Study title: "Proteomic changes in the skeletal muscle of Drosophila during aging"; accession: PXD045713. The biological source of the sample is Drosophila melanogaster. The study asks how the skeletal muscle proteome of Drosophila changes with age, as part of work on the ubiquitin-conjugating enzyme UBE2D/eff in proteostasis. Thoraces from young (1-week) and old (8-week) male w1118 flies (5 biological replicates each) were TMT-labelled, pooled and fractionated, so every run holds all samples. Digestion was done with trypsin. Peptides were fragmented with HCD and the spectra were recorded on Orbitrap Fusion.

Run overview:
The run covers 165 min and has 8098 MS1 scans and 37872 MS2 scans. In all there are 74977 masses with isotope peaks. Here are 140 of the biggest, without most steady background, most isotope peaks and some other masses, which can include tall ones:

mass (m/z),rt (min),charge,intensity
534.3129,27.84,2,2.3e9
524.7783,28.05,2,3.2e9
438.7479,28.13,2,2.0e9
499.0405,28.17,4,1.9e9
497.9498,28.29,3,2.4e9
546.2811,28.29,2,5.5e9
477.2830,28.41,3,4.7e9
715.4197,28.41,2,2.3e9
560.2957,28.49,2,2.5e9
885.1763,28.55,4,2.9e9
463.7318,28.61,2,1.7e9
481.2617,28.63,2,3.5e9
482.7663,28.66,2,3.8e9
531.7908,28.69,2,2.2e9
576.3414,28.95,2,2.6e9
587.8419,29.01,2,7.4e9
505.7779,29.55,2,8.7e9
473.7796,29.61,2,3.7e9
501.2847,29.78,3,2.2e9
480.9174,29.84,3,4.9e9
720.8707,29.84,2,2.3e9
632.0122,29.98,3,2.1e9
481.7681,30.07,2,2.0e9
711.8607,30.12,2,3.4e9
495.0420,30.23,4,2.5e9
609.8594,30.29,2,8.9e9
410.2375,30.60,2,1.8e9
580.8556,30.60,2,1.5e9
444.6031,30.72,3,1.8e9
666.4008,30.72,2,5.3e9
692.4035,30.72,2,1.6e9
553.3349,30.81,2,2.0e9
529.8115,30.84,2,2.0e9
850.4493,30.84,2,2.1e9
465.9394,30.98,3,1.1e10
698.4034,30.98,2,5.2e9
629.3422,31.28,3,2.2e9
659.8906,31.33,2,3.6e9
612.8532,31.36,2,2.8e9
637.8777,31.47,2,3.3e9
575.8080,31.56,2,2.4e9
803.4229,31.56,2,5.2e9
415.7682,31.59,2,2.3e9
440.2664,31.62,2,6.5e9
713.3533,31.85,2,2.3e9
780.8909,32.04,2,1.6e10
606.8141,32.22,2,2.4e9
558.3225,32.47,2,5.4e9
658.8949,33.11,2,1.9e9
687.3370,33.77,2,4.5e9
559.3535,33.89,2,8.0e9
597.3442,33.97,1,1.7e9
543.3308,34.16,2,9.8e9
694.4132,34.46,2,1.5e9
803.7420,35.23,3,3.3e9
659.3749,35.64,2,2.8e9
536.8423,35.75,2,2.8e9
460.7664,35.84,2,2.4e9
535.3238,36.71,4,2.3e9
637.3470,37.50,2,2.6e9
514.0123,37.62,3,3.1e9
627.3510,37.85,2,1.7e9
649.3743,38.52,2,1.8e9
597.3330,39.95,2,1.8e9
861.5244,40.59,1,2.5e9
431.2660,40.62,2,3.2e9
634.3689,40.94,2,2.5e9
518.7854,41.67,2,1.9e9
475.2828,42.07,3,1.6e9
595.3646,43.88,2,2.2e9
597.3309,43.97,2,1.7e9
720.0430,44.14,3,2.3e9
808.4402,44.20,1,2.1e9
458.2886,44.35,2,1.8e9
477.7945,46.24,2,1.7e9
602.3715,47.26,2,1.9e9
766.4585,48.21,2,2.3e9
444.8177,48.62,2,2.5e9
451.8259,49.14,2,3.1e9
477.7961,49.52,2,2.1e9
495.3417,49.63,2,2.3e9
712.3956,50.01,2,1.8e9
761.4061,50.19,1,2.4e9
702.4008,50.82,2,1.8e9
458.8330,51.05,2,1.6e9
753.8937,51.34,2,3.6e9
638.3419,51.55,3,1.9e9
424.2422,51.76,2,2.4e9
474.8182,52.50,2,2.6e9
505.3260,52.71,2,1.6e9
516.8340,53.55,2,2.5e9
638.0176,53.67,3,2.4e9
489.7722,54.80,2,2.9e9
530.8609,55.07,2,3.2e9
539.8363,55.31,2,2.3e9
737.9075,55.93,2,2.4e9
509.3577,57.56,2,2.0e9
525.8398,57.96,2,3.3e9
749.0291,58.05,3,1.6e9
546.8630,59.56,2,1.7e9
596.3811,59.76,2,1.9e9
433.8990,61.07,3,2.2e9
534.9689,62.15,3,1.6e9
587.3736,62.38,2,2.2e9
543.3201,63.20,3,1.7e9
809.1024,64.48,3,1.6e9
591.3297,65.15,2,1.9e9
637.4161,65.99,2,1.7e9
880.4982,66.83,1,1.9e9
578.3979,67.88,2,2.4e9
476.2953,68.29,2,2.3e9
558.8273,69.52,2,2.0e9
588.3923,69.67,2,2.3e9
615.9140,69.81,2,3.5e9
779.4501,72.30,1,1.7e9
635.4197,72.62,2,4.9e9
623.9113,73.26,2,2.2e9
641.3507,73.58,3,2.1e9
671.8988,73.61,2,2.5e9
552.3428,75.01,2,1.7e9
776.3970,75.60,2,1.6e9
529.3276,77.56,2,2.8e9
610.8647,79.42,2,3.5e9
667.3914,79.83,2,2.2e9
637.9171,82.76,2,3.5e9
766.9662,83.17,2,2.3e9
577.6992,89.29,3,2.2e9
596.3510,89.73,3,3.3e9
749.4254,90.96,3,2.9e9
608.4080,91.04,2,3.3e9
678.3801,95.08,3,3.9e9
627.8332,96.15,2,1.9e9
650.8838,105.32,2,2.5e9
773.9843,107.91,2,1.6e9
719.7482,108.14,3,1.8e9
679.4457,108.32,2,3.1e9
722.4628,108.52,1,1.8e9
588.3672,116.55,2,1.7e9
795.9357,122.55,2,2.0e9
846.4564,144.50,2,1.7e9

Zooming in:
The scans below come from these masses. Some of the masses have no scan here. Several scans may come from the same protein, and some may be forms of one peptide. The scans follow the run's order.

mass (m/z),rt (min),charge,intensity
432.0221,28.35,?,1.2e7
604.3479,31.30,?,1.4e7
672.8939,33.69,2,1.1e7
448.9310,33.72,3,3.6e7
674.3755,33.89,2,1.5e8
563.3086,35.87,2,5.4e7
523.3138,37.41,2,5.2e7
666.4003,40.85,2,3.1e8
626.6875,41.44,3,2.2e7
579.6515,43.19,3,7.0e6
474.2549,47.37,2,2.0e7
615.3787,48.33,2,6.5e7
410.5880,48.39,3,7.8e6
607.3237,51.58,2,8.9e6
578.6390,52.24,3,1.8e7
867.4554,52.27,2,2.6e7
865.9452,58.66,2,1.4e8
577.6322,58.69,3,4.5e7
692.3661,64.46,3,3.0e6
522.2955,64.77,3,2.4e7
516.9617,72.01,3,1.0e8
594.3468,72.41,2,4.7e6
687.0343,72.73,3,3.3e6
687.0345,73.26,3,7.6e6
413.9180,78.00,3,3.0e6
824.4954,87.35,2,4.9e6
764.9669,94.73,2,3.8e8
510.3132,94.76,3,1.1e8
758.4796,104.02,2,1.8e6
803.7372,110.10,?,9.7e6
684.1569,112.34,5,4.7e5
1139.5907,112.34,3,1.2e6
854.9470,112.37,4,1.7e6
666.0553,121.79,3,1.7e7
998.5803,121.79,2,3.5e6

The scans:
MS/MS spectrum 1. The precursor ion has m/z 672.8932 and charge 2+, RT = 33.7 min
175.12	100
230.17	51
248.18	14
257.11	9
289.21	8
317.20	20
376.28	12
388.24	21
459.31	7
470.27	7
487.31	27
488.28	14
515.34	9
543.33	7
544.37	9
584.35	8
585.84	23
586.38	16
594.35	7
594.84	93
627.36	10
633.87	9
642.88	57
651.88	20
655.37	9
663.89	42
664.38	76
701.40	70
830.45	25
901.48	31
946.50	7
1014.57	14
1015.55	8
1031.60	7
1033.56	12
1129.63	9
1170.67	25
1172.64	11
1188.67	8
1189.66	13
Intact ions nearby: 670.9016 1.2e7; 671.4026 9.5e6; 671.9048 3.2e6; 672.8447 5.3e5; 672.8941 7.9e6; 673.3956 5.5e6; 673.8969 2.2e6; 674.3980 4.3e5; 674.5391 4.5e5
Peak identities: 175.12 (y1) | 664.38 (precursor-NH3^2+) | 701.40 (b5) | 230.17 (whole tag) | 663.89 (precursor-H2O^2+) | 901.48 (b7) | 487.31 (b3) | 1170.67 (b9) | 830.45 (b6) | 585.84 (b9^2+) | 388.24 (b2) | 317.20 (b1) | 586.38 (b4) | 1014.57 (b8) | 627.36 (y5-NH3) | 515.34 (y4) | 289.21 (a1) | 459.31 (a3) | 470.27 (y8-H2O^2+)
Peptide call: [TMT6plex]-SAVVDEAIRR - secure
Protein: Dynamin-like GTPase OPA1, mitochondrial (Opa1, A1Z9N0)

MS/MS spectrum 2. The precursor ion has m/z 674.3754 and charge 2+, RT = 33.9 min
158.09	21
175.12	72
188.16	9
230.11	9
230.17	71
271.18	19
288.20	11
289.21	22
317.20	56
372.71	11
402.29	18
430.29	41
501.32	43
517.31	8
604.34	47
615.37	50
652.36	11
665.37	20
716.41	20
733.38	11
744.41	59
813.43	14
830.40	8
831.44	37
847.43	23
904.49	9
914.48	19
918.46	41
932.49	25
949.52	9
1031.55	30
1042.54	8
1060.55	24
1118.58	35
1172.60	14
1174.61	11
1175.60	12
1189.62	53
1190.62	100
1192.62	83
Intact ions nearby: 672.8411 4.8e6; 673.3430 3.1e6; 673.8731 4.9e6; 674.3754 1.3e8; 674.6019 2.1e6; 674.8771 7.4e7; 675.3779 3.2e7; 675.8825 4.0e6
Peak identities: 175.12 (y1) | 230.17 (whole tag) | 744.41 (b5) | 317.20 (b1) | 615.37 (b4) | 604.34 (y5) | 501.32 (b3) | 918.46 (y8) | 430.29 (b2) | 831.44 (b6) | 1031.55 (y9) | 932.49 (b7) | 1060.55 (b8) | 847.43 (y7) | 289.21 (a1) | 158.09 (y1-NH3) | 665.37 (precursor-H2O^2+) | 716.41 (a5) | 914.48 (b7-H2O) | 271.18 (y2-NH3) | 402.29 (a2) | 813.43 (b6-H2O) | 733.38 (y6) | 288.20 (y2) | 904.49 (a7) | 230.11 (internal TQ) | 1042.54 (b8-H2O) | 830.40 (y7-NH3) | 517.31 (y4)
Peptide call: [TMT6plex]-SLANESTQLR - secure
Protein: Uncharacterized protein DmX (Rbcn-3A, Q24593)

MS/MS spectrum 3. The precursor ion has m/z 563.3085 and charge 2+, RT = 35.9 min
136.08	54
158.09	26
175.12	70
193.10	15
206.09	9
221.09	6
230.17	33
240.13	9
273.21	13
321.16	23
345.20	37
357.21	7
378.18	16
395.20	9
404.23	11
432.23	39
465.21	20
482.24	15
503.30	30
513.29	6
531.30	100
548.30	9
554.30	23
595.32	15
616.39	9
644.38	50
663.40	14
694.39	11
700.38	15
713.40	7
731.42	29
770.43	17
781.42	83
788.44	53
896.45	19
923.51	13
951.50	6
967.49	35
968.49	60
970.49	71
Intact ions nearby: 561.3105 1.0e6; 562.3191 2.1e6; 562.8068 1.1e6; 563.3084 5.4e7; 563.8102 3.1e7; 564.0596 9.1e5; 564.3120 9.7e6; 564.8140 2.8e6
Peak identities: 531.30 (b3) | 781.42 (y7) | 175.12 (y1) | 136.08 (imm Y) | 788.44 (b6) | 644.38 (b4) | 432.23 (b2) | 345.20 (b1) | 230.17 (whole tag) | 503.30 (a3) | 731.42 (b5) | 158.09 (y1-NH3) | 554.30 (precursor-H2O^2+) | 321.16 (y2-NH3) | 465.21 (y4-NH3) | 770.43 (b6-H2O) | 378.18 (y3-NH3) | 595.32 (y5) | 482.24 (y4) | 193.10 (internal GY-CO) | 923.51 (a7) | 694.39 (y6) | 404.23 (a2) | 616.39 (a4) | 395.20 (y3) | 713.40 (b5-H2O) | 513.29 (b3-H2O) | 221.09 (internal GY) | 951.50 (b7)
Peptide call: [TMT6plex]-DSVISGYR - secure
Protein: Probable cytochrome P450 12a5, mitochondrial (Cyp12a5, Q9VE01)

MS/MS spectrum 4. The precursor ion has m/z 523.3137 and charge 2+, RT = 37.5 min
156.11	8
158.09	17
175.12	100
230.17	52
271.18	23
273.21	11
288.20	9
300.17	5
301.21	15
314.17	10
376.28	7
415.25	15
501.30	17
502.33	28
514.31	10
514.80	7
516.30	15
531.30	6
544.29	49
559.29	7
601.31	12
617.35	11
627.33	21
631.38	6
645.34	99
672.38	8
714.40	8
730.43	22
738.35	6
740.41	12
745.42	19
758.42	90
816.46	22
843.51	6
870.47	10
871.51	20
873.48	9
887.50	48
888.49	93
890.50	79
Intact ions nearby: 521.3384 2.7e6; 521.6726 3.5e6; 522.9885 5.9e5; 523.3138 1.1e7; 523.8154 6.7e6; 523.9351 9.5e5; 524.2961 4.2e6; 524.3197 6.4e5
Peak identities: 175.12 (y1) | 645.34 (b4) | 758.42 (b5) | 230.17 (whole tag) | 544.29 (b3) | 502.33 (y4) | 271.18 (y2-NH3) | 730.43 (a5) | 627.33 (b4-H2O) | 871.51 (b6) | 745.42 (y6) | 158.09 (y1-NH3) | 301.21 (b1) | 516.30 (a3) | 415.25 (b2) | 740.41 (b5-H2O) | 617.35 (a4) | 273.21 (a1) | 514.31 (precursor-H2O^2+) | 288.20 (y2) | 514.80 (precursor-NH3^2+) | 631.38 (y5) | 843.51 (a6)
Peptide call: [TMT6plex]-ANETLLR - secure
Protein: Uncharacterized protein DmX (Rbcn-3A, Q24593)

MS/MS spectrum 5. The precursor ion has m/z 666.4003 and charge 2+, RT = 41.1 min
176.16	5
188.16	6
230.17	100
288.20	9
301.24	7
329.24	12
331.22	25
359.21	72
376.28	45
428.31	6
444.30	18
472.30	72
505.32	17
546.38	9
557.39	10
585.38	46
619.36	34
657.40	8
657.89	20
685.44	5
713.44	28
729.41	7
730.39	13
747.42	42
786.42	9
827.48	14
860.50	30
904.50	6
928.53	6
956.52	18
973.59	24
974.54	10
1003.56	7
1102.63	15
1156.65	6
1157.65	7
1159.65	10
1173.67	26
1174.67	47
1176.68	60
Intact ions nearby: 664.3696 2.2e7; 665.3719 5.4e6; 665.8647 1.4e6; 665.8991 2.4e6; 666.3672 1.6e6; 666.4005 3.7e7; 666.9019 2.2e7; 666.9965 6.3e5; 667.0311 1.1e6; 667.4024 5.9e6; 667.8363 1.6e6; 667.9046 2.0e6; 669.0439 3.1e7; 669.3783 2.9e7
Peak identities: 230.17 (whole tag) | 472.30 (b2) | 359.21 (b1) | 585.38 (b3) | 376.28 (y1) | 747.42 (y4) | 619.36 (y3) | 860.50 (y5) | 713.44 (b4) | 331.22 (a1) | 973.59 (y6) | 657.89 (precursor-NH3^2+) | 956.52 (b6) | 444.30 (a2) | 505.32 (y2) | 827.48 (b5) | 730.39 (y4-NH3) | 557.39 (a3) | 657.40 (precursor-H2O^2+) | 729.41 (y4-H2O) | 928.53 (a6) | 685.44 (a4)
Peptide call: [TMT6plex]-ELIQNEK[TMT6plex] - probable
Protein: HL01515p (Dmel\CG5973, Q9VM11)
Probably mixed in: [TMT6plex]-VVGGEDAVK[TMT6plex]/2 at m/z 666.40, with 428.31 (b2) | 546.38 (y3) | 786.42 (b6) | 904.50 (y7) | 1003.56 (y8)

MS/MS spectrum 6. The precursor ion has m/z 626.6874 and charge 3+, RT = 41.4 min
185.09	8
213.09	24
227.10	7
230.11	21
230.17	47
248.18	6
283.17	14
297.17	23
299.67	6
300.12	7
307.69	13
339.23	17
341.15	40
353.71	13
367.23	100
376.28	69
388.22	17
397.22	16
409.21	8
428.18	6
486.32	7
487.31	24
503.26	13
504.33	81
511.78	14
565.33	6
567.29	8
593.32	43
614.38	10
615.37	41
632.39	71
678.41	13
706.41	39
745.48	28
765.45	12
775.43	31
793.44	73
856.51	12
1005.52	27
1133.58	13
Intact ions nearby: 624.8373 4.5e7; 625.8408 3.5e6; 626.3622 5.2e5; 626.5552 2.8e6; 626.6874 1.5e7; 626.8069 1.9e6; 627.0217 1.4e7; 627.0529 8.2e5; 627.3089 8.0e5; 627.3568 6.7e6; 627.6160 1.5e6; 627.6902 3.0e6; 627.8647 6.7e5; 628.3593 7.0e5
Peak identities: 367.23 (b1) | 504.33 (y2) | 793.44 (b5) | 632.39 (y3) | 376.28 (y1) | 230.17 (whole tag) | 593.32 (b3) | 615.37 (y3-NH3) | 341.15 (internal PDQ) | 706.41 (b4) | 775.43 (b5-H2O) | 745.48 (y4) | 1005.52 (b7) | 487.31 (y2-NH3) | 213.09 (internal PD) | 297.17 (b3^2+) | 339.23 (a1) | 388.22 (b5-H2O^2+) | 397.22 (b5^2+) | 353.71 (b4^2+) | 1133.58 (b8) | 678.41 (a4) | 503.26 (b7^2+) | 765.45 (a5) | 856.51 (y5-NH3) | 614.38 (y3-H2O) | 567.29 (b8^2+) | 185.09 (internal SP) | 300.12 (internal SPD) | 486.32 (y2-H2O) | 227.10 (internal PE) | 428.18 (internal SPDQ) | 565.33 (a3)
Peptide call: [TMT6plex]-HPELSPDQLQQK[TMT6plex] - secure
Protein: NAD kinase 2, mitochondrial (Nadk2, A0A0B4KEG0)

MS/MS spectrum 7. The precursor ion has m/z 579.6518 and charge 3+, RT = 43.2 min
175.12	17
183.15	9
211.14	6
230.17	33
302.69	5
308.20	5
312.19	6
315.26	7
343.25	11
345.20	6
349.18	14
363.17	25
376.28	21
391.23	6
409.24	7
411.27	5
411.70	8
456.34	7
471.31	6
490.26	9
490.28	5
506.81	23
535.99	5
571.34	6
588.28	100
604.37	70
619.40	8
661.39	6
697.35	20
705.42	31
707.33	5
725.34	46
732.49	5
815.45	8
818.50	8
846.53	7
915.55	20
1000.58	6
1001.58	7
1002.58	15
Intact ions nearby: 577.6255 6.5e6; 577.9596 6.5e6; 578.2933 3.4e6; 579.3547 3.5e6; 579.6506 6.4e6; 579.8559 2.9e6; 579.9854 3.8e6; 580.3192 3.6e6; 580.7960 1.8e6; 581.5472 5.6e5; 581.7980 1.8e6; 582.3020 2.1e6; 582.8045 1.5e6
Peak identities: 588.28 (b4) | 604.37 (y3) | 725.34 (b5) | 230.17 (whole tag) | 705.42 (y4) | 363.17 (b5^2+) | 506.81 (y7^2+) | 376.28 (y1) | 697.35 (a5) | 915.55 (y6) | 183.15 (internal PI-CO) | 818.50 (y5) | 411.70 (b6^2+) | 409.24 (internal PPIT) | 312.19 (internal PIT) | 211.14 (internal PI) | 345.20 (b1) | 707.33 (b5-H2O) | 302.69 (y3^2+) | 308.20 (internal PPI)
Peptide call: [TMT6plex]-DAGDHPPITPMK[TMT6plex] - secure
Protein: DNA topoisomerase 3-beta (Top3beta, O96651)

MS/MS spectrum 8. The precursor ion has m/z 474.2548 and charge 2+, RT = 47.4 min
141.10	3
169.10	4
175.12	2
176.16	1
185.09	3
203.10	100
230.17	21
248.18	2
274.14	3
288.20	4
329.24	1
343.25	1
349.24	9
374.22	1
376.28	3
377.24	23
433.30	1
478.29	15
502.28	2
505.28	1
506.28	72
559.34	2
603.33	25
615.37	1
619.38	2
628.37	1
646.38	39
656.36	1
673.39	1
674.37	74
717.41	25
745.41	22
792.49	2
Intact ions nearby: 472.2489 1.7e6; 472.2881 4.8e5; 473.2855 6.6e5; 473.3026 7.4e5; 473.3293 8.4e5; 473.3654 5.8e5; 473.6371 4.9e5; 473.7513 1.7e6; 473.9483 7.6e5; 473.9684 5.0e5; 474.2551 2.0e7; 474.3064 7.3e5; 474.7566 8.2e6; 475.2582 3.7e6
Peak identities: 203.10 (y2) | 674.37 (b4) | 506.28 (b2) | 646.38 (a4) | 603.33 (b3) | 717.41 (a5) | 377.24 (b1) | 745.41 (b5) | 230.17 (whole tag) | 478.29 (a2) | 349.24 (a1) | 169.10 (internal PA) | 274.14 (y3) | 185.09 (y2-H2O) | 141.10 (internal PA-CO) | 656.36 (b4-H2O)
Peptide call: [TMT6plex]-FEPAAPS - favoured
Protein: 4'-phosphopantetheine phosphatase (CG5828, Q8MRA2), if the peptide is right

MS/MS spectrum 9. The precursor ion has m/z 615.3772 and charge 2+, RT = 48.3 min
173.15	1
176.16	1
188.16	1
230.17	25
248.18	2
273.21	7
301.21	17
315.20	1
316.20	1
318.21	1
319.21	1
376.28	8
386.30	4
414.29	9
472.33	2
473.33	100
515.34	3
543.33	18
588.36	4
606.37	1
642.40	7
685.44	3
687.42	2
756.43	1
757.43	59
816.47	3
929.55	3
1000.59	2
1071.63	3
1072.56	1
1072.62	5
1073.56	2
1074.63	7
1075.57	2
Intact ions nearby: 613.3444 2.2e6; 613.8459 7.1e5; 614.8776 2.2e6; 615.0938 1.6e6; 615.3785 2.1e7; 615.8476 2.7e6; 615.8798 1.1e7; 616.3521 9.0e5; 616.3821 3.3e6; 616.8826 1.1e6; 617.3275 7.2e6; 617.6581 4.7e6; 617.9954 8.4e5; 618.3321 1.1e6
Peak identities: 473.33 (y2) | 757.43 (b5) | 230.17 (whole tag) | 543.33 (b3) | 301.21 (b1) | 414.29 (b2) | 376.28 (y1) | 642.40 (b4) | 273.21 (a1) | 386.30 (a2) | 588.36 (y3) | 816.47 (y5) | 515.34 (a3) | 929.55 (y6) | 687.42 (y4) | 606.37 (precursor-H2O^2+)
Peptide call: [TMT6plex]-AIEVDPK[TMT6plex] - secure
Protein: Dynamin-like GTPase OPA1, mitochondrial (Opa1, A1Z9N0)

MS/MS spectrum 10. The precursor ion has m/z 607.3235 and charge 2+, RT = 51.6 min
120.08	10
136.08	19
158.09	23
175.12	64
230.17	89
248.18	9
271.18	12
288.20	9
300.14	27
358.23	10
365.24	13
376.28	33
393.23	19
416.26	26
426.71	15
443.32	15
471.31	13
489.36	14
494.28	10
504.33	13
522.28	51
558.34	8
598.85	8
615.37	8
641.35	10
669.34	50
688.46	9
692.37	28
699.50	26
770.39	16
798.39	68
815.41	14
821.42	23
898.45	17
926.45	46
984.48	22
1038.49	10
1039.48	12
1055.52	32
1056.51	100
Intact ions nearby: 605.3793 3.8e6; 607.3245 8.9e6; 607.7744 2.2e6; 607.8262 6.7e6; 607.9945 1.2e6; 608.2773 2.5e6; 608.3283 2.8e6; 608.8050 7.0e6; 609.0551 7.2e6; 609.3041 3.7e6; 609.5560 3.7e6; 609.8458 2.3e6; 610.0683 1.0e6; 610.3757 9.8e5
Peak identities: 230.17 (whole tag) | 798.39 (b4) | 175.12 (y1) | 522.28 (b2) | 669.34 (b3) | 926.45 (b5) | 692.37 (y5) | 416.26 (y3) | 821.42 (y6) | 158.09 (y1-NH3) | 393.23 (b1) | 136.08 (imm Y) | 898.45 (a5) | 770.39 (a4) | 365.24 (a1) | 271.18 (y2-NH3) | 641.35 (a3) | 120.08 (imm F) | 494.28 (a2) | 288.20 (y2)
Peptide call: [TMT6plex]-YEFEQLR - secure
Protein: NAD kinase 2, mitochondrial (Nadk2, A0A0B4KEG0)

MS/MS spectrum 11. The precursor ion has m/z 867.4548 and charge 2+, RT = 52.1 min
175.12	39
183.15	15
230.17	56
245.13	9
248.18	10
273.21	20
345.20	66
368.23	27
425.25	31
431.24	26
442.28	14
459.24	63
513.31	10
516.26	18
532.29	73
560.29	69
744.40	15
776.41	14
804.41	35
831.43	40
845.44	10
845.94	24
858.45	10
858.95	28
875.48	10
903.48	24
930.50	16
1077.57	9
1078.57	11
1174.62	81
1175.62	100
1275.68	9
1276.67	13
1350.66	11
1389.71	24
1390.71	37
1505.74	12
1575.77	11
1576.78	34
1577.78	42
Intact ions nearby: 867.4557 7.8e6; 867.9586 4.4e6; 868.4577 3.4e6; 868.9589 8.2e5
Peak identities: 1175.62 (y12 iso1) | 1174.62 (y12) | 532.29 (a3) | 560.29 (b3) | 345.20 (b1) | 459.24 (b2) | 230.17 (whole tag) | 831.43 (y9) | 175.12 (y1) | 1390.71 (y14 iso1) | 804.41 (b5) | 425.25 (y4-NH3) | 858.95 (precursor-NH3^2+) | 368.23 (y3-NH3) | 431.24 (a2) | 1389.71 (y14) | 903.48 (b6) | 930.50 (y10) | 744.40 (y8) | 442.28 (y4) | 776.41 (a5) | 1276.67 (y13 iso1) | 1078.57 (y11 iso1) | 858.45 (precursor-H2O^2+) | 875.48 (a6) | 513.31 (y5) | 245.13 (internal PF) | 1077.57 (y11) | 1275.68 (y13)
Peptide call: [TMT6plex]-DNTPFVSGSSAGPIR - secure
Protein: Uncharacterized protein DmX (Rbcn-3A, Q24593)

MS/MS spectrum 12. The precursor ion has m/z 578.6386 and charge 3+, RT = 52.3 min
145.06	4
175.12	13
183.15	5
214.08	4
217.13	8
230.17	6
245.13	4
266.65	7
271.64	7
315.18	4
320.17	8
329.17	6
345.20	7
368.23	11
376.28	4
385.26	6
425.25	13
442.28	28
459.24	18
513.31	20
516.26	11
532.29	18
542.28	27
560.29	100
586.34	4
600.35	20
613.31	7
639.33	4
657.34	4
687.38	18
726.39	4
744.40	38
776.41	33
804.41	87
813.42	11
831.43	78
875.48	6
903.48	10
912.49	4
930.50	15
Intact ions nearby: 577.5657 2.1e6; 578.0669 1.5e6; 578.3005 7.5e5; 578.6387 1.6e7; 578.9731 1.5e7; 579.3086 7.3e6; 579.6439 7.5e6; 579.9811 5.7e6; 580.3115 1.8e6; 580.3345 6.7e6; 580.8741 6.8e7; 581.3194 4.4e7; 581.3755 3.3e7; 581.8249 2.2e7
Same neutral mass as scan 11, in a different charge state and at about the same time. The peaks in common include that scan's b5, b6, y1, y4, y5, y8, y9 and y10.
Peak identities: 560.29 (b3) | 804.41 (b5) | 831.43 (y9) | 744.40 (y8) | 776.41 (a5) | 442.28 (y4) | 542.28 (b3-H2O) | 513.31 (y5) | 600.35 (y6) | 532.29 (a3) | 687.38 (y7) | 459.24 (b2) | 930.50 (y10) | 175.12 (y1) | 425.25 (y4-NH3) | 368.23 (y3-NH3) | 813.42 (y9-H2O) | 903.48 (b6) | 217.13 (internal PF-CO) | 345.20 (b1) | 230.17 (whole tag) | 385.26 (y3) | 875.48 (a6) | 726.39 (y8-H2O) | 245.13 (internal PF) | 657.34 (b4) | 639.33 (b4-H2O) | 145.06 (internal SG) | 912.49 (y10-H2O)
Peptide call: [TMT6plex]-DNTPFVSGSSAGPIR - secure
Protein: Uncharacterized protein DmX (Rbcn-3A, Q24593)

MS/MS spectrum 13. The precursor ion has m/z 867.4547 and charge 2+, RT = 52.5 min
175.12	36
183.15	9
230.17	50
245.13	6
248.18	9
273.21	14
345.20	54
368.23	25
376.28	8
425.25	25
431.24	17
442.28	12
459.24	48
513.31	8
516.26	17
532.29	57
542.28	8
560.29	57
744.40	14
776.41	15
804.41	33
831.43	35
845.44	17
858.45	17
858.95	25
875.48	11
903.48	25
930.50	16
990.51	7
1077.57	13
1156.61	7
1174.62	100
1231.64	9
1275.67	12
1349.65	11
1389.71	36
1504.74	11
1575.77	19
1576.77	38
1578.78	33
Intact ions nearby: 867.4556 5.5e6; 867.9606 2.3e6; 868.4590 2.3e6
The same precursor as scan 11 and at about the same time. Shared peaks include scan 11's y5, y8, y9, y10, y11, y12, y13 and y14.
Peak identities: 1174.62 (y12) | 560.29 (b3) | 532.29 (a3) | 345.20 (b1) | 230.17 (whole tag) | 459.24 (b2) | 175.12 (y1) | 1389.71 (y14) | 831.43 (y9) | 804.41 (b5) | 425.25 (y4-NH3) | 858.95 (precursor-NH3^2+) | 903.48 (b6) | 368.23 (y3-NH3) | 858.45 (precursor-H2O^2+) | 431.24 (a2) | 930.50 (y10) | 776.41 (a5) | 744.40 (y8) | 1077.57 (y11) | 1275.67 (y13) | 442.28 (y4) | 875.48 (a6) | 1349.65 (b12) | 542.28 (b3-H2O) | 513.31 (y5) | 990.51 (b7) | 1156.61 (y12-H2O) | 245.13 (internal PF)
Peptide call: [TMT6plex]-DNTPFVSGSSAGPIR - secure
Protein: Uncharacterized protein DmX (Rbcn-3A, Q24593)

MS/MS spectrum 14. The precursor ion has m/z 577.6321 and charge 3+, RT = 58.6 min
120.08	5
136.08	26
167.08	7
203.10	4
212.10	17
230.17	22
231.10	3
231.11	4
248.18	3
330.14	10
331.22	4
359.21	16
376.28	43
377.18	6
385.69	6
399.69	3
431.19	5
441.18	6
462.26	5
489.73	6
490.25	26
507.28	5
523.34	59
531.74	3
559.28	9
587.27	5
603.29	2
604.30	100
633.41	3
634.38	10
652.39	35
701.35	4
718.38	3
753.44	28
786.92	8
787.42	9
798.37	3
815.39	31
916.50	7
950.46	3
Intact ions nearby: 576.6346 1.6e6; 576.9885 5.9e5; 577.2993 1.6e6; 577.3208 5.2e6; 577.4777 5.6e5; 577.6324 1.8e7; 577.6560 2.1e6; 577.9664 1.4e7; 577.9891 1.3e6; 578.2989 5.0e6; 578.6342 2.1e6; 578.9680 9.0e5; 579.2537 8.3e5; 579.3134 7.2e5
Peak identities: 604.30 (b3) | 523.34 (y2) | 376.28 (y1) | 652.39 (y3) | 815.39 (b5) | 753.44 (y4) | 136.08 (imm Y) | 490.25 (b2) | 230.17 (whole tag) | 212.10 (internal NP) | 359.21 (b1) | 634.38 (y3-H2O) | 916.50 (y5) | 120.08 (imm F) | 587.27 (b3-NH3) | 462.26 (a2) | 203.10 (internal TE-CO) | 701.35 (b4) | 331.22 (a1) | 231.10 (internal TE) | 798.37 (b5-NH3)
Peptide call: [TMT6plex]-EMNPNYTEFK[TMT6plex] - secure
Protein: Protein kinase shaggy (sgg, P18431)

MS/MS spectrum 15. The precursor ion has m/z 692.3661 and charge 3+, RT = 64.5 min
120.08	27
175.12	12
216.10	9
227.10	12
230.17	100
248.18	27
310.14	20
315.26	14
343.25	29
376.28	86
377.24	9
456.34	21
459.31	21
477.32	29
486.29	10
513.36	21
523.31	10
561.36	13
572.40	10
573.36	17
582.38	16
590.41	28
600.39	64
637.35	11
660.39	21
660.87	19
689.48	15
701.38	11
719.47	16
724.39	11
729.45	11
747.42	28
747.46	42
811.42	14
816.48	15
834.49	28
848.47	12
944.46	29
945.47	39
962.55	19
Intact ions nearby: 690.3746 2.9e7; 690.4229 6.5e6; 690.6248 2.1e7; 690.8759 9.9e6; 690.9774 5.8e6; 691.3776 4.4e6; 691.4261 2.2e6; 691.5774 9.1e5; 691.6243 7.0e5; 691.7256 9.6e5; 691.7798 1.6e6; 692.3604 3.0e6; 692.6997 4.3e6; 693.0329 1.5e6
Peak identities: 230.17 (whole tag) | 376.28 (y1) | 600.39 (b4) | 747.46 (b5) | 343.25 (b1) | 747.42 (y5-CH4SO) | 834.49 (b6) | 120.08 (imm F) | 513.36 (b3) | 660.39 (y4-CH4SO) | 459.31 (y2-CH4SO) | 456.34 (b2) | 962.55 (b7) | 573.36 (y3-CH4SO) | 582.38 (b4-H2O) | 719.47 (a5) | 816.48 (b6-H2O) | 315.26 (a1) | 811.42 (y5) | 848.47 (y6-CH4SO) | 729.45 (b5-H2O) | 724.39 (y4) | 637.35 (y3) | 523.31 (y2) | 572.40 (a4) | 216.10 (internal SQ)
Peptide call: [TMT6plex]-ILGSFSQNSTSSNM[Oxidation]K[TMT6plex] - secure
Protein: Uncharacterized protein DmX (Rbcn-3A, Q24593)

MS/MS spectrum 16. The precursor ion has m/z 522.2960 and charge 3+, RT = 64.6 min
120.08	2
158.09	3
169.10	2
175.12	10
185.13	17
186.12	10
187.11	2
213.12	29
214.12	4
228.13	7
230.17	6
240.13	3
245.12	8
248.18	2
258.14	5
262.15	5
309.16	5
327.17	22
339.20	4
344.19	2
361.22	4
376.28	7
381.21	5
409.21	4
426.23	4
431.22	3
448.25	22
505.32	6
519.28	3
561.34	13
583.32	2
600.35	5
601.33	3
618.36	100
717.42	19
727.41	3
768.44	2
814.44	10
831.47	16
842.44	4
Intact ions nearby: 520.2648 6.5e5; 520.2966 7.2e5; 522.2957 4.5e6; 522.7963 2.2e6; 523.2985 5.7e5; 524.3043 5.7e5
Peak identities: 618.36 (b4) | 448.25 (b2) | 717.42 (b5) | 814.44 (b6-H2O) | 376.28 (y1) | 230.17 (whole tag) | 505.32 (y2) | 600.35 (b4-H2O) | 519.28 (b3) | 768.44 (b6-CH4SO)
Peptide call: [TMT6plex]-M[Oxidation]AAVVDEVEK[TMT6plex] - favoured
Protein: AT19154p (Scox, Q9VMX4), if the peptide is right

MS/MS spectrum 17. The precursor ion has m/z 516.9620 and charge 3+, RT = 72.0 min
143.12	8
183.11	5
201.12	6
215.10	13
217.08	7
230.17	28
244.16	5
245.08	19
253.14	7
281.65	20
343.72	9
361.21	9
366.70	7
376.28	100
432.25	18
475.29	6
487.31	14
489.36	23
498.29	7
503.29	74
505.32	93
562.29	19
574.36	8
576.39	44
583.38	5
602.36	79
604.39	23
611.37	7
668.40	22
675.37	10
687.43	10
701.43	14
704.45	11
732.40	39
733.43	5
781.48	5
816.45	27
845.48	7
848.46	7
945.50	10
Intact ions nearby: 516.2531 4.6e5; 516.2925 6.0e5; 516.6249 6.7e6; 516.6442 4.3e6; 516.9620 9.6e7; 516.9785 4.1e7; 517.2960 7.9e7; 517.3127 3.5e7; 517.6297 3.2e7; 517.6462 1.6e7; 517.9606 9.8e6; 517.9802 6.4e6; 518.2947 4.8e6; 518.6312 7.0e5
Peak identities: 376.28 (y1) | 505.32 (y2) | 602.36 (b4) | 503.29 (b3) | 230.17 (whole tag) | 816.45 (b6) | 604.39 (y3) | 245.08 (internal DE) | 432.25 (b2) | 487.31 (y2-H2O) | 701.43 (b5) | 215.10 (internal VD) | 945.50 (b7) | 361.21 (b1) | 574.36 (a4) | 848.46 (y5) | 217.08 (internal DE-CO) | 475.29 (a3) | 244.16 (y2-H2O^2+) | 733.43 (y4)
Peptide call: [TMT6plex]-MAAVVDEVEK[TMT6plex] - secure
Protein: AT19154p (Scox, Q9VMX4)
Probably mixed in: [TMT6plex]-M[Oxidation]QGLGLQSLK[TMT6plex]/3 at m/z 516.98, with 489.36 (y2) | 562.29 (b3) | 576.39 (y3) | 675.37 (b4) | 704.45 (y4) | 732.40 (b5) | 845.48 (b6)

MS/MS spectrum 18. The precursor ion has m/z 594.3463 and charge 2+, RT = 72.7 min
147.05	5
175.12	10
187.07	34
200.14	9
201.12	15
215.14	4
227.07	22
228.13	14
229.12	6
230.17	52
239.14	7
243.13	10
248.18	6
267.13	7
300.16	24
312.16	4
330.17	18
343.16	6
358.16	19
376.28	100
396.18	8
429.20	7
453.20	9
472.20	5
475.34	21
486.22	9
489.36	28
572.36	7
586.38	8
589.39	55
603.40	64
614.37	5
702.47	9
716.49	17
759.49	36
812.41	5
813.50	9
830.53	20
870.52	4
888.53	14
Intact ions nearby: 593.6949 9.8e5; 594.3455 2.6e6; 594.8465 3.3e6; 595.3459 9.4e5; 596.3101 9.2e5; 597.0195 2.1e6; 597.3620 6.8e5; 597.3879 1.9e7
Peak identities: 376.28 (y1) | 603.40 (y3) | 230.17 (whole tag) | 489.36 (y2) | 227.07 (b2-H2O) | 830.53 (y5) | 358.16 (b3) | 330.17 (a3) | 716.49 (y4) | 201.12 (internal DI-CO) | 228.13 (internal IN) | 200.14 (internal IN-CO) | 813.50 (y5-NH3) | 586.38 (y3-NH3) | 229.12 (internal DI) | 343.16 (internal DIN) | 812.41 (b7) | 472.20 (b4)
Peptide call: [Acetyl]-SDININLK[TMT6plex] - secure
Protein: IP22003p (CG10039-RB, A8WHH4)

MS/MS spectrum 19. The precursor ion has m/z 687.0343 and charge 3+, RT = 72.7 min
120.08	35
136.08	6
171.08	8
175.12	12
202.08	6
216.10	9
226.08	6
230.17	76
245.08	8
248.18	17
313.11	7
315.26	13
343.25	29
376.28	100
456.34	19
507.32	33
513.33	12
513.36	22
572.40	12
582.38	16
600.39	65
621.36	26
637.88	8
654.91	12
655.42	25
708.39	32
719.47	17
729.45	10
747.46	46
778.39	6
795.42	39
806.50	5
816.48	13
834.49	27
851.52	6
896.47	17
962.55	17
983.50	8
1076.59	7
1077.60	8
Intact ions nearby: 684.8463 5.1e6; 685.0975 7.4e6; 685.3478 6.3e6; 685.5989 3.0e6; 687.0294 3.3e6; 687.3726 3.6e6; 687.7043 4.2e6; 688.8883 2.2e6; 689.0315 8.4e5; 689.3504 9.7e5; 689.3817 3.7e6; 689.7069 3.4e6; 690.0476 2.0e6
Relative to scan 15, this peptide measures about 16.00 Da lighter. The peaks in common include that scan's b1, b2, b3, b4, b5, b6, b7 and y1. Shifted by that mass: scan 15's y2 to 507.32, y3 to 621.36, y4 to 708.39, y5 to 795.42.
Peak identities: 376.28 (y1) | 230.17 (whole tag) | 600.39 (b4) | 747.46 (b5) | 795.42 (y5) | 120.08 (imm F) | 507.32 (y2) | 708.39 (y4) | 343.25 (b1) | 834.49 (b6) | 621.36 (y3) | 513.36 (b3) | 456.34 (b2) | 962.55 (b7) | 896.47 (y6) | 719.47 (a5) | 582.38 (b4-H2O) | 816.48 (b6-H2O) | 315.26 (a1) | 572.40 (a4) | 729.45 (b5-H2O) | 216.10 (internal SQ) | 983.50 (y7) | 1077.60 (b8 iso1) | 1076.59 (b8) | 202.08 (internal NS) | 778.39 (y5-NH3) | 806.50 (a6)
Peptide call: [TMT6plex]-ILGSFSQNSTSSNMK[TMT6plex] - secure
Protein: Uncharacterized protein DmX (Rbcn-3A, Q24593)

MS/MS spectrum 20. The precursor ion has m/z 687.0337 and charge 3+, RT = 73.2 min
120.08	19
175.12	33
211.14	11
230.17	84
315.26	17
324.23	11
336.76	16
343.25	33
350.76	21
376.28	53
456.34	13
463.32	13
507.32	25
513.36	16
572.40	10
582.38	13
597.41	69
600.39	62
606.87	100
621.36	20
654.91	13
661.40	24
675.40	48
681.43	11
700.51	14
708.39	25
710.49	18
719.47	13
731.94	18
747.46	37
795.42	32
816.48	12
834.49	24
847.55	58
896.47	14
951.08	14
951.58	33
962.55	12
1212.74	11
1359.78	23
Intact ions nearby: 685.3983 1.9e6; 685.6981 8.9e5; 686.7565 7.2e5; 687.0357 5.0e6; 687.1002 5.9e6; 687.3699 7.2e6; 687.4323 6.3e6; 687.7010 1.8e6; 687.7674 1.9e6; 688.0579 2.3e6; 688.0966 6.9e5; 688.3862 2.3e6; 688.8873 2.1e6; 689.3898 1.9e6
Same precursor as scan 19 and at about the same time. Recurring here: scan 19's b6, b7, y1, y2, y3, y4, y5 and y6.
Peak identities: 230.17 (whole tag) | 600.39 (b4) | 376.28 (y1) | 747.46 (b5) | 343.25 (b1) | 795.42 (y5) | 708.39 (y4) | 507.32 (y2) | 834.49 (b6) | 621.36 (y3) | 120.08 (imm F) | 315.26 (a1) | 513.36 (b3) | 896.47 (y6) | 582.38 (b4-H2O) | 719.47 (a5) | 456.34 (b2) | 816.48 (b6-H2O) | 962.55 (b7) | 572.40 (a4)
Peptide call: [TMT6plex]-ILGSFSQNSTSSNMK[TMT6plex] - secure
Protein: Uncharacterized protein DmX (Rbcn-3A, Q24593)
Probably mixed in: [TMT6plex]-LK[TMT6plex]PQTADHLPLLVR/3 at m/z 687.10, with 175.12 (y1) | 597.41 (y5) | 700.51 (b2) | 710.49 (y6) | 847.55 (y7) | 1212.74 (b7) | 1359.78 (y12)

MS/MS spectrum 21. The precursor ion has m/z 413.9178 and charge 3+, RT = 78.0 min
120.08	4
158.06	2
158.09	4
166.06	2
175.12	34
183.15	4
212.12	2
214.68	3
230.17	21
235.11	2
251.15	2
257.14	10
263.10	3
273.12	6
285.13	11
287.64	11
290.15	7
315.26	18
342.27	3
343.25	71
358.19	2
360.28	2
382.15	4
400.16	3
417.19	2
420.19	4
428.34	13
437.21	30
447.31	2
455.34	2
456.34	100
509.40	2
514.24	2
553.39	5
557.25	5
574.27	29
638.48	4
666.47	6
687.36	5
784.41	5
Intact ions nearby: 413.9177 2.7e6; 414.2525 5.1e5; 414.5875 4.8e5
Peak identities: 456.34 (b2) | 343.25 (b1) | 175.12 (y1) | 437.21 (y3) | 574.27 (y4) | 230.17 (whole tag) | 315.26 (a1) | 428.34 (a2) | 285.13 (internal HF) | 287.64 (y4^2+) | 257.14 (internal HF-CO) | 290.15 (y2) | 273.12 (y2-NH3) | 666.47 (b4) | 553.39 (b3) | 687.36 (y5) | 557.25 (y4-NH3) | 784.41 (y6) | 120.08 (imm F) | 638.48 (a4) | 420.19 (y3-NH3) | 158.09 (y1-NH3) | 263.10 (internal FD) | 400.16 (internal HFD) | 235.11 (internal FD-CO) | 251.15 (internal IH)
Peptide call: [TMT6plex]-LIPIHFDR - secure
Protein: Mediator of RNA polymerase II transcription subunit 7 (MED7, Q9GYV9)

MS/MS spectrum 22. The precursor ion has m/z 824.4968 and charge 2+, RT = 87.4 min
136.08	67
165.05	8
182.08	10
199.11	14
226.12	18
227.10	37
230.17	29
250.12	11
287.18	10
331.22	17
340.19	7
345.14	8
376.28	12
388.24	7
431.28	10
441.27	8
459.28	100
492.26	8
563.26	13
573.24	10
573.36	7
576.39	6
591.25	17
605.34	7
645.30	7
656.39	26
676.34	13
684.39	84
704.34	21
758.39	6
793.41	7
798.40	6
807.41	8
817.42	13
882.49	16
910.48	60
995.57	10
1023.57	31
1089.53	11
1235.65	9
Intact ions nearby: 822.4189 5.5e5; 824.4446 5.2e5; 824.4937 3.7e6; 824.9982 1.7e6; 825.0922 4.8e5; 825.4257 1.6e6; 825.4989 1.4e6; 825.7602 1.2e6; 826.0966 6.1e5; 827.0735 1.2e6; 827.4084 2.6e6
Peak identities: 230.17 (whole tag) | 376.28 (y1) | 388.24 (b2) | 573.36 (y8-H2O^2+)
Peptide call: [TMT6plex]-ASPLFALSQQK[TMT6plex] - uncertain
Protein: NAD kinase 2, mitochondrial (Nadk2, A0A0B4KEG0), if the peptide is right

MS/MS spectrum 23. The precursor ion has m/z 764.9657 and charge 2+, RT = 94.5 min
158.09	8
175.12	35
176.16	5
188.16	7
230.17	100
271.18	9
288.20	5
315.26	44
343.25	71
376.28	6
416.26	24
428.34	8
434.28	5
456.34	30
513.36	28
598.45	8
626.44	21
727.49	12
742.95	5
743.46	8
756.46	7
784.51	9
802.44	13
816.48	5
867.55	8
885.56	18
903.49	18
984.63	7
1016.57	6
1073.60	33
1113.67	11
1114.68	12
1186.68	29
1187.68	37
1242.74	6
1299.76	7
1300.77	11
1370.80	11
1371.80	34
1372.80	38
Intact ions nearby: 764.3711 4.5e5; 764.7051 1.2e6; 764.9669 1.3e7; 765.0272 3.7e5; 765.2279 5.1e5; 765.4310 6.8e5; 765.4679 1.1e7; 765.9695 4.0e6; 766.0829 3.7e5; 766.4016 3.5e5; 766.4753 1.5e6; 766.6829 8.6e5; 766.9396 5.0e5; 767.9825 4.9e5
Peak identities: 230.17 (whole tag) | 343.25 (b1) | 315.26 (a1) | 1187.68 (y11 iso1) | 175.12 (y1) | 1073.60 (y10) | 456.34 (b2) | 1186.68 (y11) | 513.36 (b3) | 416.26 (y3) | 626.44 (b4) | 885.56 (b7) | 903.49 (y8) | 802.44 (y7) | 727.49 (b5) | 1114.68 (b9 iso1) | 1113.67 (b9) | 784.51 (b6) | 271.18 (y2-NH3) | 158.09 (y1-NH3) | 867.55 (b7-H2O) | 428.34 (a2) | 598.45 (a4) | 984.63 (b8) | 1016.57 (y9) | 288.20 (y2)
Peptide call: [TMT6plex]-LLGLTGTVEQIR - secure
Protein: AT19154p (Scox, Q9VMX4)

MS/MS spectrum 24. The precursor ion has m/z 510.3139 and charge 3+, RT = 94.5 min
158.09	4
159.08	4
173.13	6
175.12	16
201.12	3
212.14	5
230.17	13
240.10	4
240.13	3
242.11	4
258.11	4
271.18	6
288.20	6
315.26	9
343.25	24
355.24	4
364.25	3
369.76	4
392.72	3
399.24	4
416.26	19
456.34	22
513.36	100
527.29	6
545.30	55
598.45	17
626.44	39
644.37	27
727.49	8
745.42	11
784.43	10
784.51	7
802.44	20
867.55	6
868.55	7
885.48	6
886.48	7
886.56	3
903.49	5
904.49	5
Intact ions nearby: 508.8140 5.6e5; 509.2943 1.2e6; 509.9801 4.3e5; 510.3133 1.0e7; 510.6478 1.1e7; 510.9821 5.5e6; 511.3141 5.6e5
Same neutral mass as scan 23, in a different charge state and at about the same time. Shared peaks include that scan's b4, b5, b6, y1, y2, y3, y7 and y8.
Peak identities: 513.36 (b3) | 545.30 (y4) | 626.44 (b4) | 644.37 (y5) | 343.25 (b1) | 456.34 (b2) | 802.44 (y7) | 416.26 (y3) | 598.45 (a4) | 175.12 (y1) | 230.17 (whole tag) | 745.42 (y6) | 784.43 (y7-H2O) | 315.26 (a1) | 727.49 (b5) | 784.51 (b6) | 868.55 (b7-H2O iso1) | 886.48 (y8-H2O iso1) | 885.48 (y8-H2O) | 867.55 (b7-H2O) | 527.29 (y4-H2O) | 173.13 (internal TV-CO) | 288.20 (y2) | 271.18 (y2-NH3) | 904.49 (y8 iso1) | 903.49 (y8) | 258.11 (internal EQ) | 159.08 (internal TG) | 158.09 (y1-NH3) | 399.24 (y3-NH3) | 240.10 (internal EQ-H2O) | 201.12 (internal TV) | 392.72 (y7-H2O^2+)
Peptide call: [TMT6plex]-LLGLTGTVEQIR - secure
Protein: AT19154p (Scox, Q9VMX4)

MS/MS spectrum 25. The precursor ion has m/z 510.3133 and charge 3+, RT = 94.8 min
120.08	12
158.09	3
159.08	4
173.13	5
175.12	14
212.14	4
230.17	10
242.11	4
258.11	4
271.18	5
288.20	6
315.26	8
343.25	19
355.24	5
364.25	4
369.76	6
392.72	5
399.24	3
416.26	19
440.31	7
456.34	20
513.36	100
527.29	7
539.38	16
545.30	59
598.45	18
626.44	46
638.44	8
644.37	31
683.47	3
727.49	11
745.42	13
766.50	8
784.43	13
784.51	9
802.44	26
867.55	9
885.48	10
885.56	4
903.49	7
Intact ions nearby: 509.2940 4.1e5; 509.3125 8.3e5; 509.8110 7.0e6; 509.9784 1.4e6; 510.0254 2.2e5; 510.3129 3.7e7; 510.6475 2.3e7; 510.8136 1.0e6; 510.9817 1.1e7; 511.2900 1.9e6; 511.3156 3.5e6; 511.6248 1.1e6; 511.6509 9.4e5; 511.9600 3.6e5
The same neutral mass as scan 23, at another charge and at about the same time. The peaks in common include scan 23's b5, b6, b7, y1, y2, y3, y7 and y8.
Peak identities: 513.36 (b3) | 545.30 (y4) | 626.44 (b4) | 644.37 (y5) | 802.44 (y7) | 456.34 (b2) | 343.25 (b1) | 416.26 (y3) | 598.45 (a4) | 175.12 (y1) | 784.43 (y7-H2O) | 745.42 (y6) | 727.49 (b5) | 230.17 (whole tag) | 885.48 (y8-H2O) | 784.51 (b6) | 867.55 (b7-H2O) | 315.26 (a1) | 766.50 (b6-H2O) | 903.49 (y8) | 527.29 (y4-H2O) | 288.20 (y2) | 392.72 (y7-H2O^2+) | 271.18 (y2-NH3) | 885.56 (b7) | 159.08 (internal TG) | 258.11 (internal EQ) | 399.24 (y3-NH3) | 158.09 (y1-NH3)
Peptide call: [TMT6plex]-LLGLTGTVEQIR - secure
Protein: AT19154p (Scox, Q9VMX4)

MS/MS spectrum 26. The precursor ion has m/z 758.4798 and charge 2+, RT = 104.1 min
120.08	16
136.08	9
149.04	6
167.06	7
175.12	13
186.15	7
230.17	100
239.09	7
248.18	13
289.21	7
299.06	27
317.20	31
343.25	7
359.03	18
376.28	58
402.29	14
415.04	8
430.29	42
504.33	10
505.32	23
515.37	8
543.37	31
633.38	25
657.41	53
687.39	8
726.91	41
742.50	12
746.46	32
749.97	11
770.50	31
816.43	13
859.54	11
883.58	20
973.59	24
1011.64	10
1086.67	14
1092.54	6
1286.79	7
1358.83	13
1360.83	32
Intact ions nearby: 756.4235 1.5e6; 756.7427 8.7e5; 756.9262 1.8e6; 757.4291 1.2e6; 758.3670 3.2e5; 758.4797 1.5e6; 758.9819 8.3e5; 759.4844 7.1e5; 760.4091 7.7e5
Peak identities: 230.17 (whole tag) | 376.28 (y1) | 657.41 (b4) | 430.29 (b2) | 746.46 (y4) | 770.50 (b5) | 317.20 (b1) | 543.37 (b3) | 633.38 (y3) | 973.59 (y6) | 505.32 (y2) | 883.58 (b6) | 1086.67 (y7) | 402.29 (a2) | 742.50 (a5) | 749.97 (precursor-NH3^2+) | 859.54 (y5) | 1011.64 (b7) | 515.37 (a3) | 289.21 (a1)
Peptide call: [TMT6plex]-SLINLLQEK[TMT6plex] - uncertain; else [TMT6plex]-SLINILQEK[TMT6plex] - uncertain
Protein: Retrovirus-related Gag polyprotein from copia-like transposable element 17.6 (gag, P04282)

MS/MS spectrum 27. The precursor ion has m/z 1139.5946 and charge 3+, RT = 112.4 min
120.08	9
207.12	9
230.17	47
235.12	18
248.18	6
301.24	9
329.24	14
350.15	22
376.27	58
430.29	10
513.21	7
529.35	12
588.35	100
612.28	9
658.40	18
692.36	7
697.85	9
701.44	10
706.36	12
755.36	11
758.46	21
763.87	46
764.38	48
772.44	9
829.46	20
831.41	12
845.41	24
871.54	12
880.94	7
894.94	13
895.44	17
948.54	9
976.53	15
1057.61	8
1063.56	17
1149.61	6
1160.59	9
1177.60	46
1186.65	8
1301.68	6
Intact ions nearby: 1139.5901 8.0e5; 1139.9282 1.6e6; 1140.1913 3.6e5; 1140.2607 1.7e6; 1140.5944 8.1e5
Peak identities: 588.35 (y3) | 376.27 (y1) | 764.38 (b12^2+ iso1) | 230.17 (whole tag) | 763.87 (b12^2+) | 1177.60 (b9) | 845.41 (b13^2+) | 350.15 (internal PHD) | 758.46 (y5) | 829.46 (b6) | 235.12 (internal PH) | 658.40 (b4) | 895.44 (b14^2+ iso1) | 1063.56 (b8) | 976.53 (b7) | 329.24 (b1) | 894.94 (b14^2+) | 871.54 (y6) | 706.36 (b11^2+) | 529.35 (b3) | 755.36 (b12-NH3^2+) | 701.44 (y4) | 430.29 (b2) | 612.28 (internal PHDYV) | 772.44 (b5) | 948.54 (a7) | 120.08 (imm F) | 207.12 (internal PH-CO) | 301.24 (a1) | 697.85 (b11-NH3^2+) | 1186.65 (y9) | 1057.61 (y8) | 513.21 (internal PHDY) | 1301.68 (y10) | 1149.61 (a9)
Peptide call: [TMT6plex]-VTVENGFSNPHDYVITLDEGELGLPDK[TMT6plex] - secure
Protein: Protein gone early (goe, Q9XZ14)

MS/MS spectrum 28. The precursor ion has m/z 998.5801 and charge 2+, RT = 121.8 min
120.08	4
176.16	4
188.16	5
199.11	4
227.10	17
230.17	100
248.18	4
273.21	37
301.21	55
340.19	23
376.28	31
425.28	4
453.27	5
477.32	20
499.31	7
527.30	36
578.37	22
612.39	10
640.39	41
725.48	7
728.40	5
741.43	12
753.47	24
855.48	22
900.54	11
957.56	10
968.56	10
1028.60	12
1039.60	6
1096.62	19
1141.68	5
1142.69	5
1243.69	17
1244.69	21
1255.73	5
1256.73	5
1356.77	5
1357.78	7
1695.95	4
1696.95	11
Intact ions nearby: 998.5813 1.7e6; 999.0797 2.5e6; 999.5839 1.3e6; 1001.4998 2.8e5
Peak identities: 230.17 (whole tag) | 301.21 (b1) | 640.39 (b4) | 273.21 (a1) | 527.30 (b3) | 376.28 (y1) | 753.47 (b5) | 340.19 (internal PEL) | 855.48 (y5) | 578.37 (y3) | 1244.69 (y9 iso1) | 477.32 (y2) | 1096.62 (y8) | 1243.69 (y9) | 227.10 (internal PE) | 741.43 (y4) | 1028.60 (b8) | 900.54 (b6) | 968.56 (y6) | 612.39 (a4) | 957.56 (b7) | 725.48 (a5) | 499.31 (a3) | 1357.78 (y10 iso1) | 1039.60 (y7) | 453.27 (internal PELI) | 1256.73 (b10 iso1) | 1142.69 (b9 iso1) | 1141.68 (b9) | 1255.73 (b10) | 1356.77 (y10) | 199.11 (internal PE-CO) | 1695.95 (y13) | 120.08 (imm F)
Peptide call: [TMT6plex]-APELIFGAINYTTK[TMT6plex] - secure
Protein: Protein kinase shaggy (sgg, P18431)

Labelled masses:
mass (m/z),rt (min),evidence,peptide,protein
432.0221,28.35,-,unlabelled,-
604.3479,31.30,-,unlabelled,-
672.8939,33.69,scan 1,[TMT6plex]-SAVVDEAIRR,Opa1
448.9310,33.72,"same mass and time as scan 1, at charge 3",[TMT6plex]-SAVVDEAIRR,Opa1
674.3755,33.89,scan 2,[TMT6plex]-SLANESTQLR,Rbcn-3A
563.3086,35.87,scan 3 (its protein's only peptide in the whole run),[TMT6plex]-DSVISGYR,Cyp12a5 (rests on one peptide)
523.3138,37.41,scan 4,[TMT6plex]-ANETLLR,Rbcn-3A
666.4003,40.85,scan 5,[TMT6plex]-ELIQNEK[TMT6plex],HL01515p (Q9VM11)
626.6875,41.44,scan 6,[TMT6plex]-HPELSPDQLQQK[TMT6plex],Nadk2
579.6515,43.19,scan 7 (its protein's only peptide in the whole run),[TMT6plex]-DAGDHPPITPMK[TMT6plex],Top3beta (rests on one peptide)
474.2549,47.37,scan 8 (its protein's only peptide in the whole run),[TMT6plex]-FEPAAPS (uncertain),"4'-phosphopantetheine phosphatase (Q8MRA2), if the peptide is right (rests on one peptide)"
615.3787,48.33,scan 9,[TMT6plex]-AIEVDPK[TMT6plex],Opa1
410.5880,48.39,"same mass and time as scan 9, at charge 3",[TMT6plex]-AIEVDPK[TMT6plex],Opa1
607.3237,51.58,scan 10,[TMT6plex]-YEFEQLR,Nadk2
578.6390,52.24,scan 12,[TMT6plex]-DNTPFVSGSSAGPIR,Rbcn-3A
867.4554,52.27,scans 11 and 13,[TMT6plex]-DNTPFVSGSSAGPIR,Rbcn-3A
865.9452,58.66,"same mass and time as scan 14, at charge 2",[TMT6plex]-EMNPNYTEFK[TMT6plex],sgg
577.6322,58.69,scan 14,[TMT6plex]-EMNPNYTEFK[TMT6plex],sgg
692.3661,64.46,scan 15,[TMT6plex]-ILGSFSQNSTSSNM[Oxidation]K[TMT6plex],Rbcn-3A
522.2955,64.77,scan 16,[TMT6plex]-M[Oxidation]AAVVDEVEK[TMT6plex] (uncertain),"Scox, if the peptide is right"
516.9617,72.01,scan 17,[TMT6plex]-MAAVVDEVEK[TMT6plex],Scox
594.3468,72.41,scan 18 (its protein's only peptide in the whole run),[Acetyl]-SDININLK[TMT6plex],IP22003p (A8WHH4) (rests on one peptide)
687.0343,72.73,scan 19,[TMT6plex]-ILGSFSQNSTSSNMK[TMT6plex],Rbcn-3A
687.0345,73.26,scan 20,[TMT6plex]-ILGSFSQNSTSSNMK[TMT6plex],Rbcn-3A
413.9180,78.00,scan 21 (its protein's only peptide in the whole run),[TMT6plex]-LIPIHFDR,MED7 (rests on one peptide)
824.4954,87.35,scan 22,[TMT6plex]-ASPLFALSQQK[TMT6plex] (uncertain),"Nadk2, if the peptide is right"
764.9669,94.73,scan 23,[TMT6plex]-LLGLTGTVEQIR,Scox
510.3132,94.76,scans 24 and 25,[TMT6plex]-LLGLTGTVEQIR,Scox
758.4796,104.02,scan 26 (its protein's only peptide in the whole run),[TMT6plex]-SLINLLQEK[TMT6plex] (I or L uncertain),gag (rests on one peptide)
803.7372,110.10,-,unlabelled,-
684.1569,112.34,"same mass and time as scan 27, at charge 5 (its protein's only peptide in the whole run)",[TMT6plex]-VTVENGFSNPHDYVITLDEGELGLPDK[TMT6plex],goe (rests on one peptide)
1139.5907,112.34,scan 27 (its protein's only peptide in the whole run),[TMT6plex]-VTVENGFSNPHDYVITLDEGELGLPDK[TMT6plex],goe (rests on one peptide)
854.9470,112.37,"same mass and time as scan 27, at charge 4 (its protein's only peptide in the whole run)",[TMT6plex]-VTVENGFSNPHDYVITLDEGELGLPDK[TMT6plex],goe (rests on one peptide)
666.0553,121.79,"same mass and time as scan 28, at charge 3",[TMT6plex]-APELIFGAINYTTK[TMT6plex],sgg
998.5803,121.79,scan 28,[TMT6plex]-APELIFGAINYTTK[TMT6plex],sgg

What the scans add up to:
- Scans 1 and 9: 2 peptides of Dynamin-like GTPase OPA1, mitochondrial (Opa1, A1Z9N0). These scans cover residues 151-157 and 714-723 of its 972 residues.
- Scans 2, 4, 11, 12, 13, 15, 19 and 20: 4 peptides of Uncharacterized protein DmX (Rbcn-3A, Q24593). These scans cover residues 1556-1565, 2478-2484, 2795-2809 and 2974-2988 of its 3429 residues.
- Scans 6 and 10: 2 peptides of NAD kinase 2, mitochondrial (Nadk2, A0A0B4KEG0). These scans cover residues 37-55 of its 413 residues. Scan 22 may belong here too.
- Scans 14 and 28: 2 peptides of Protein kinase shaggy (sgg, P18431). These scans cover residues 222-235 and 281-290 of its 514 residues.
- Scans 17, 23, 24 and 25: 2 peptides of AT19154p (Scox, Q9VMX4). These scans cover residues 124-133 and 168-179 of its 251 residues. Scan 16 may belong here too.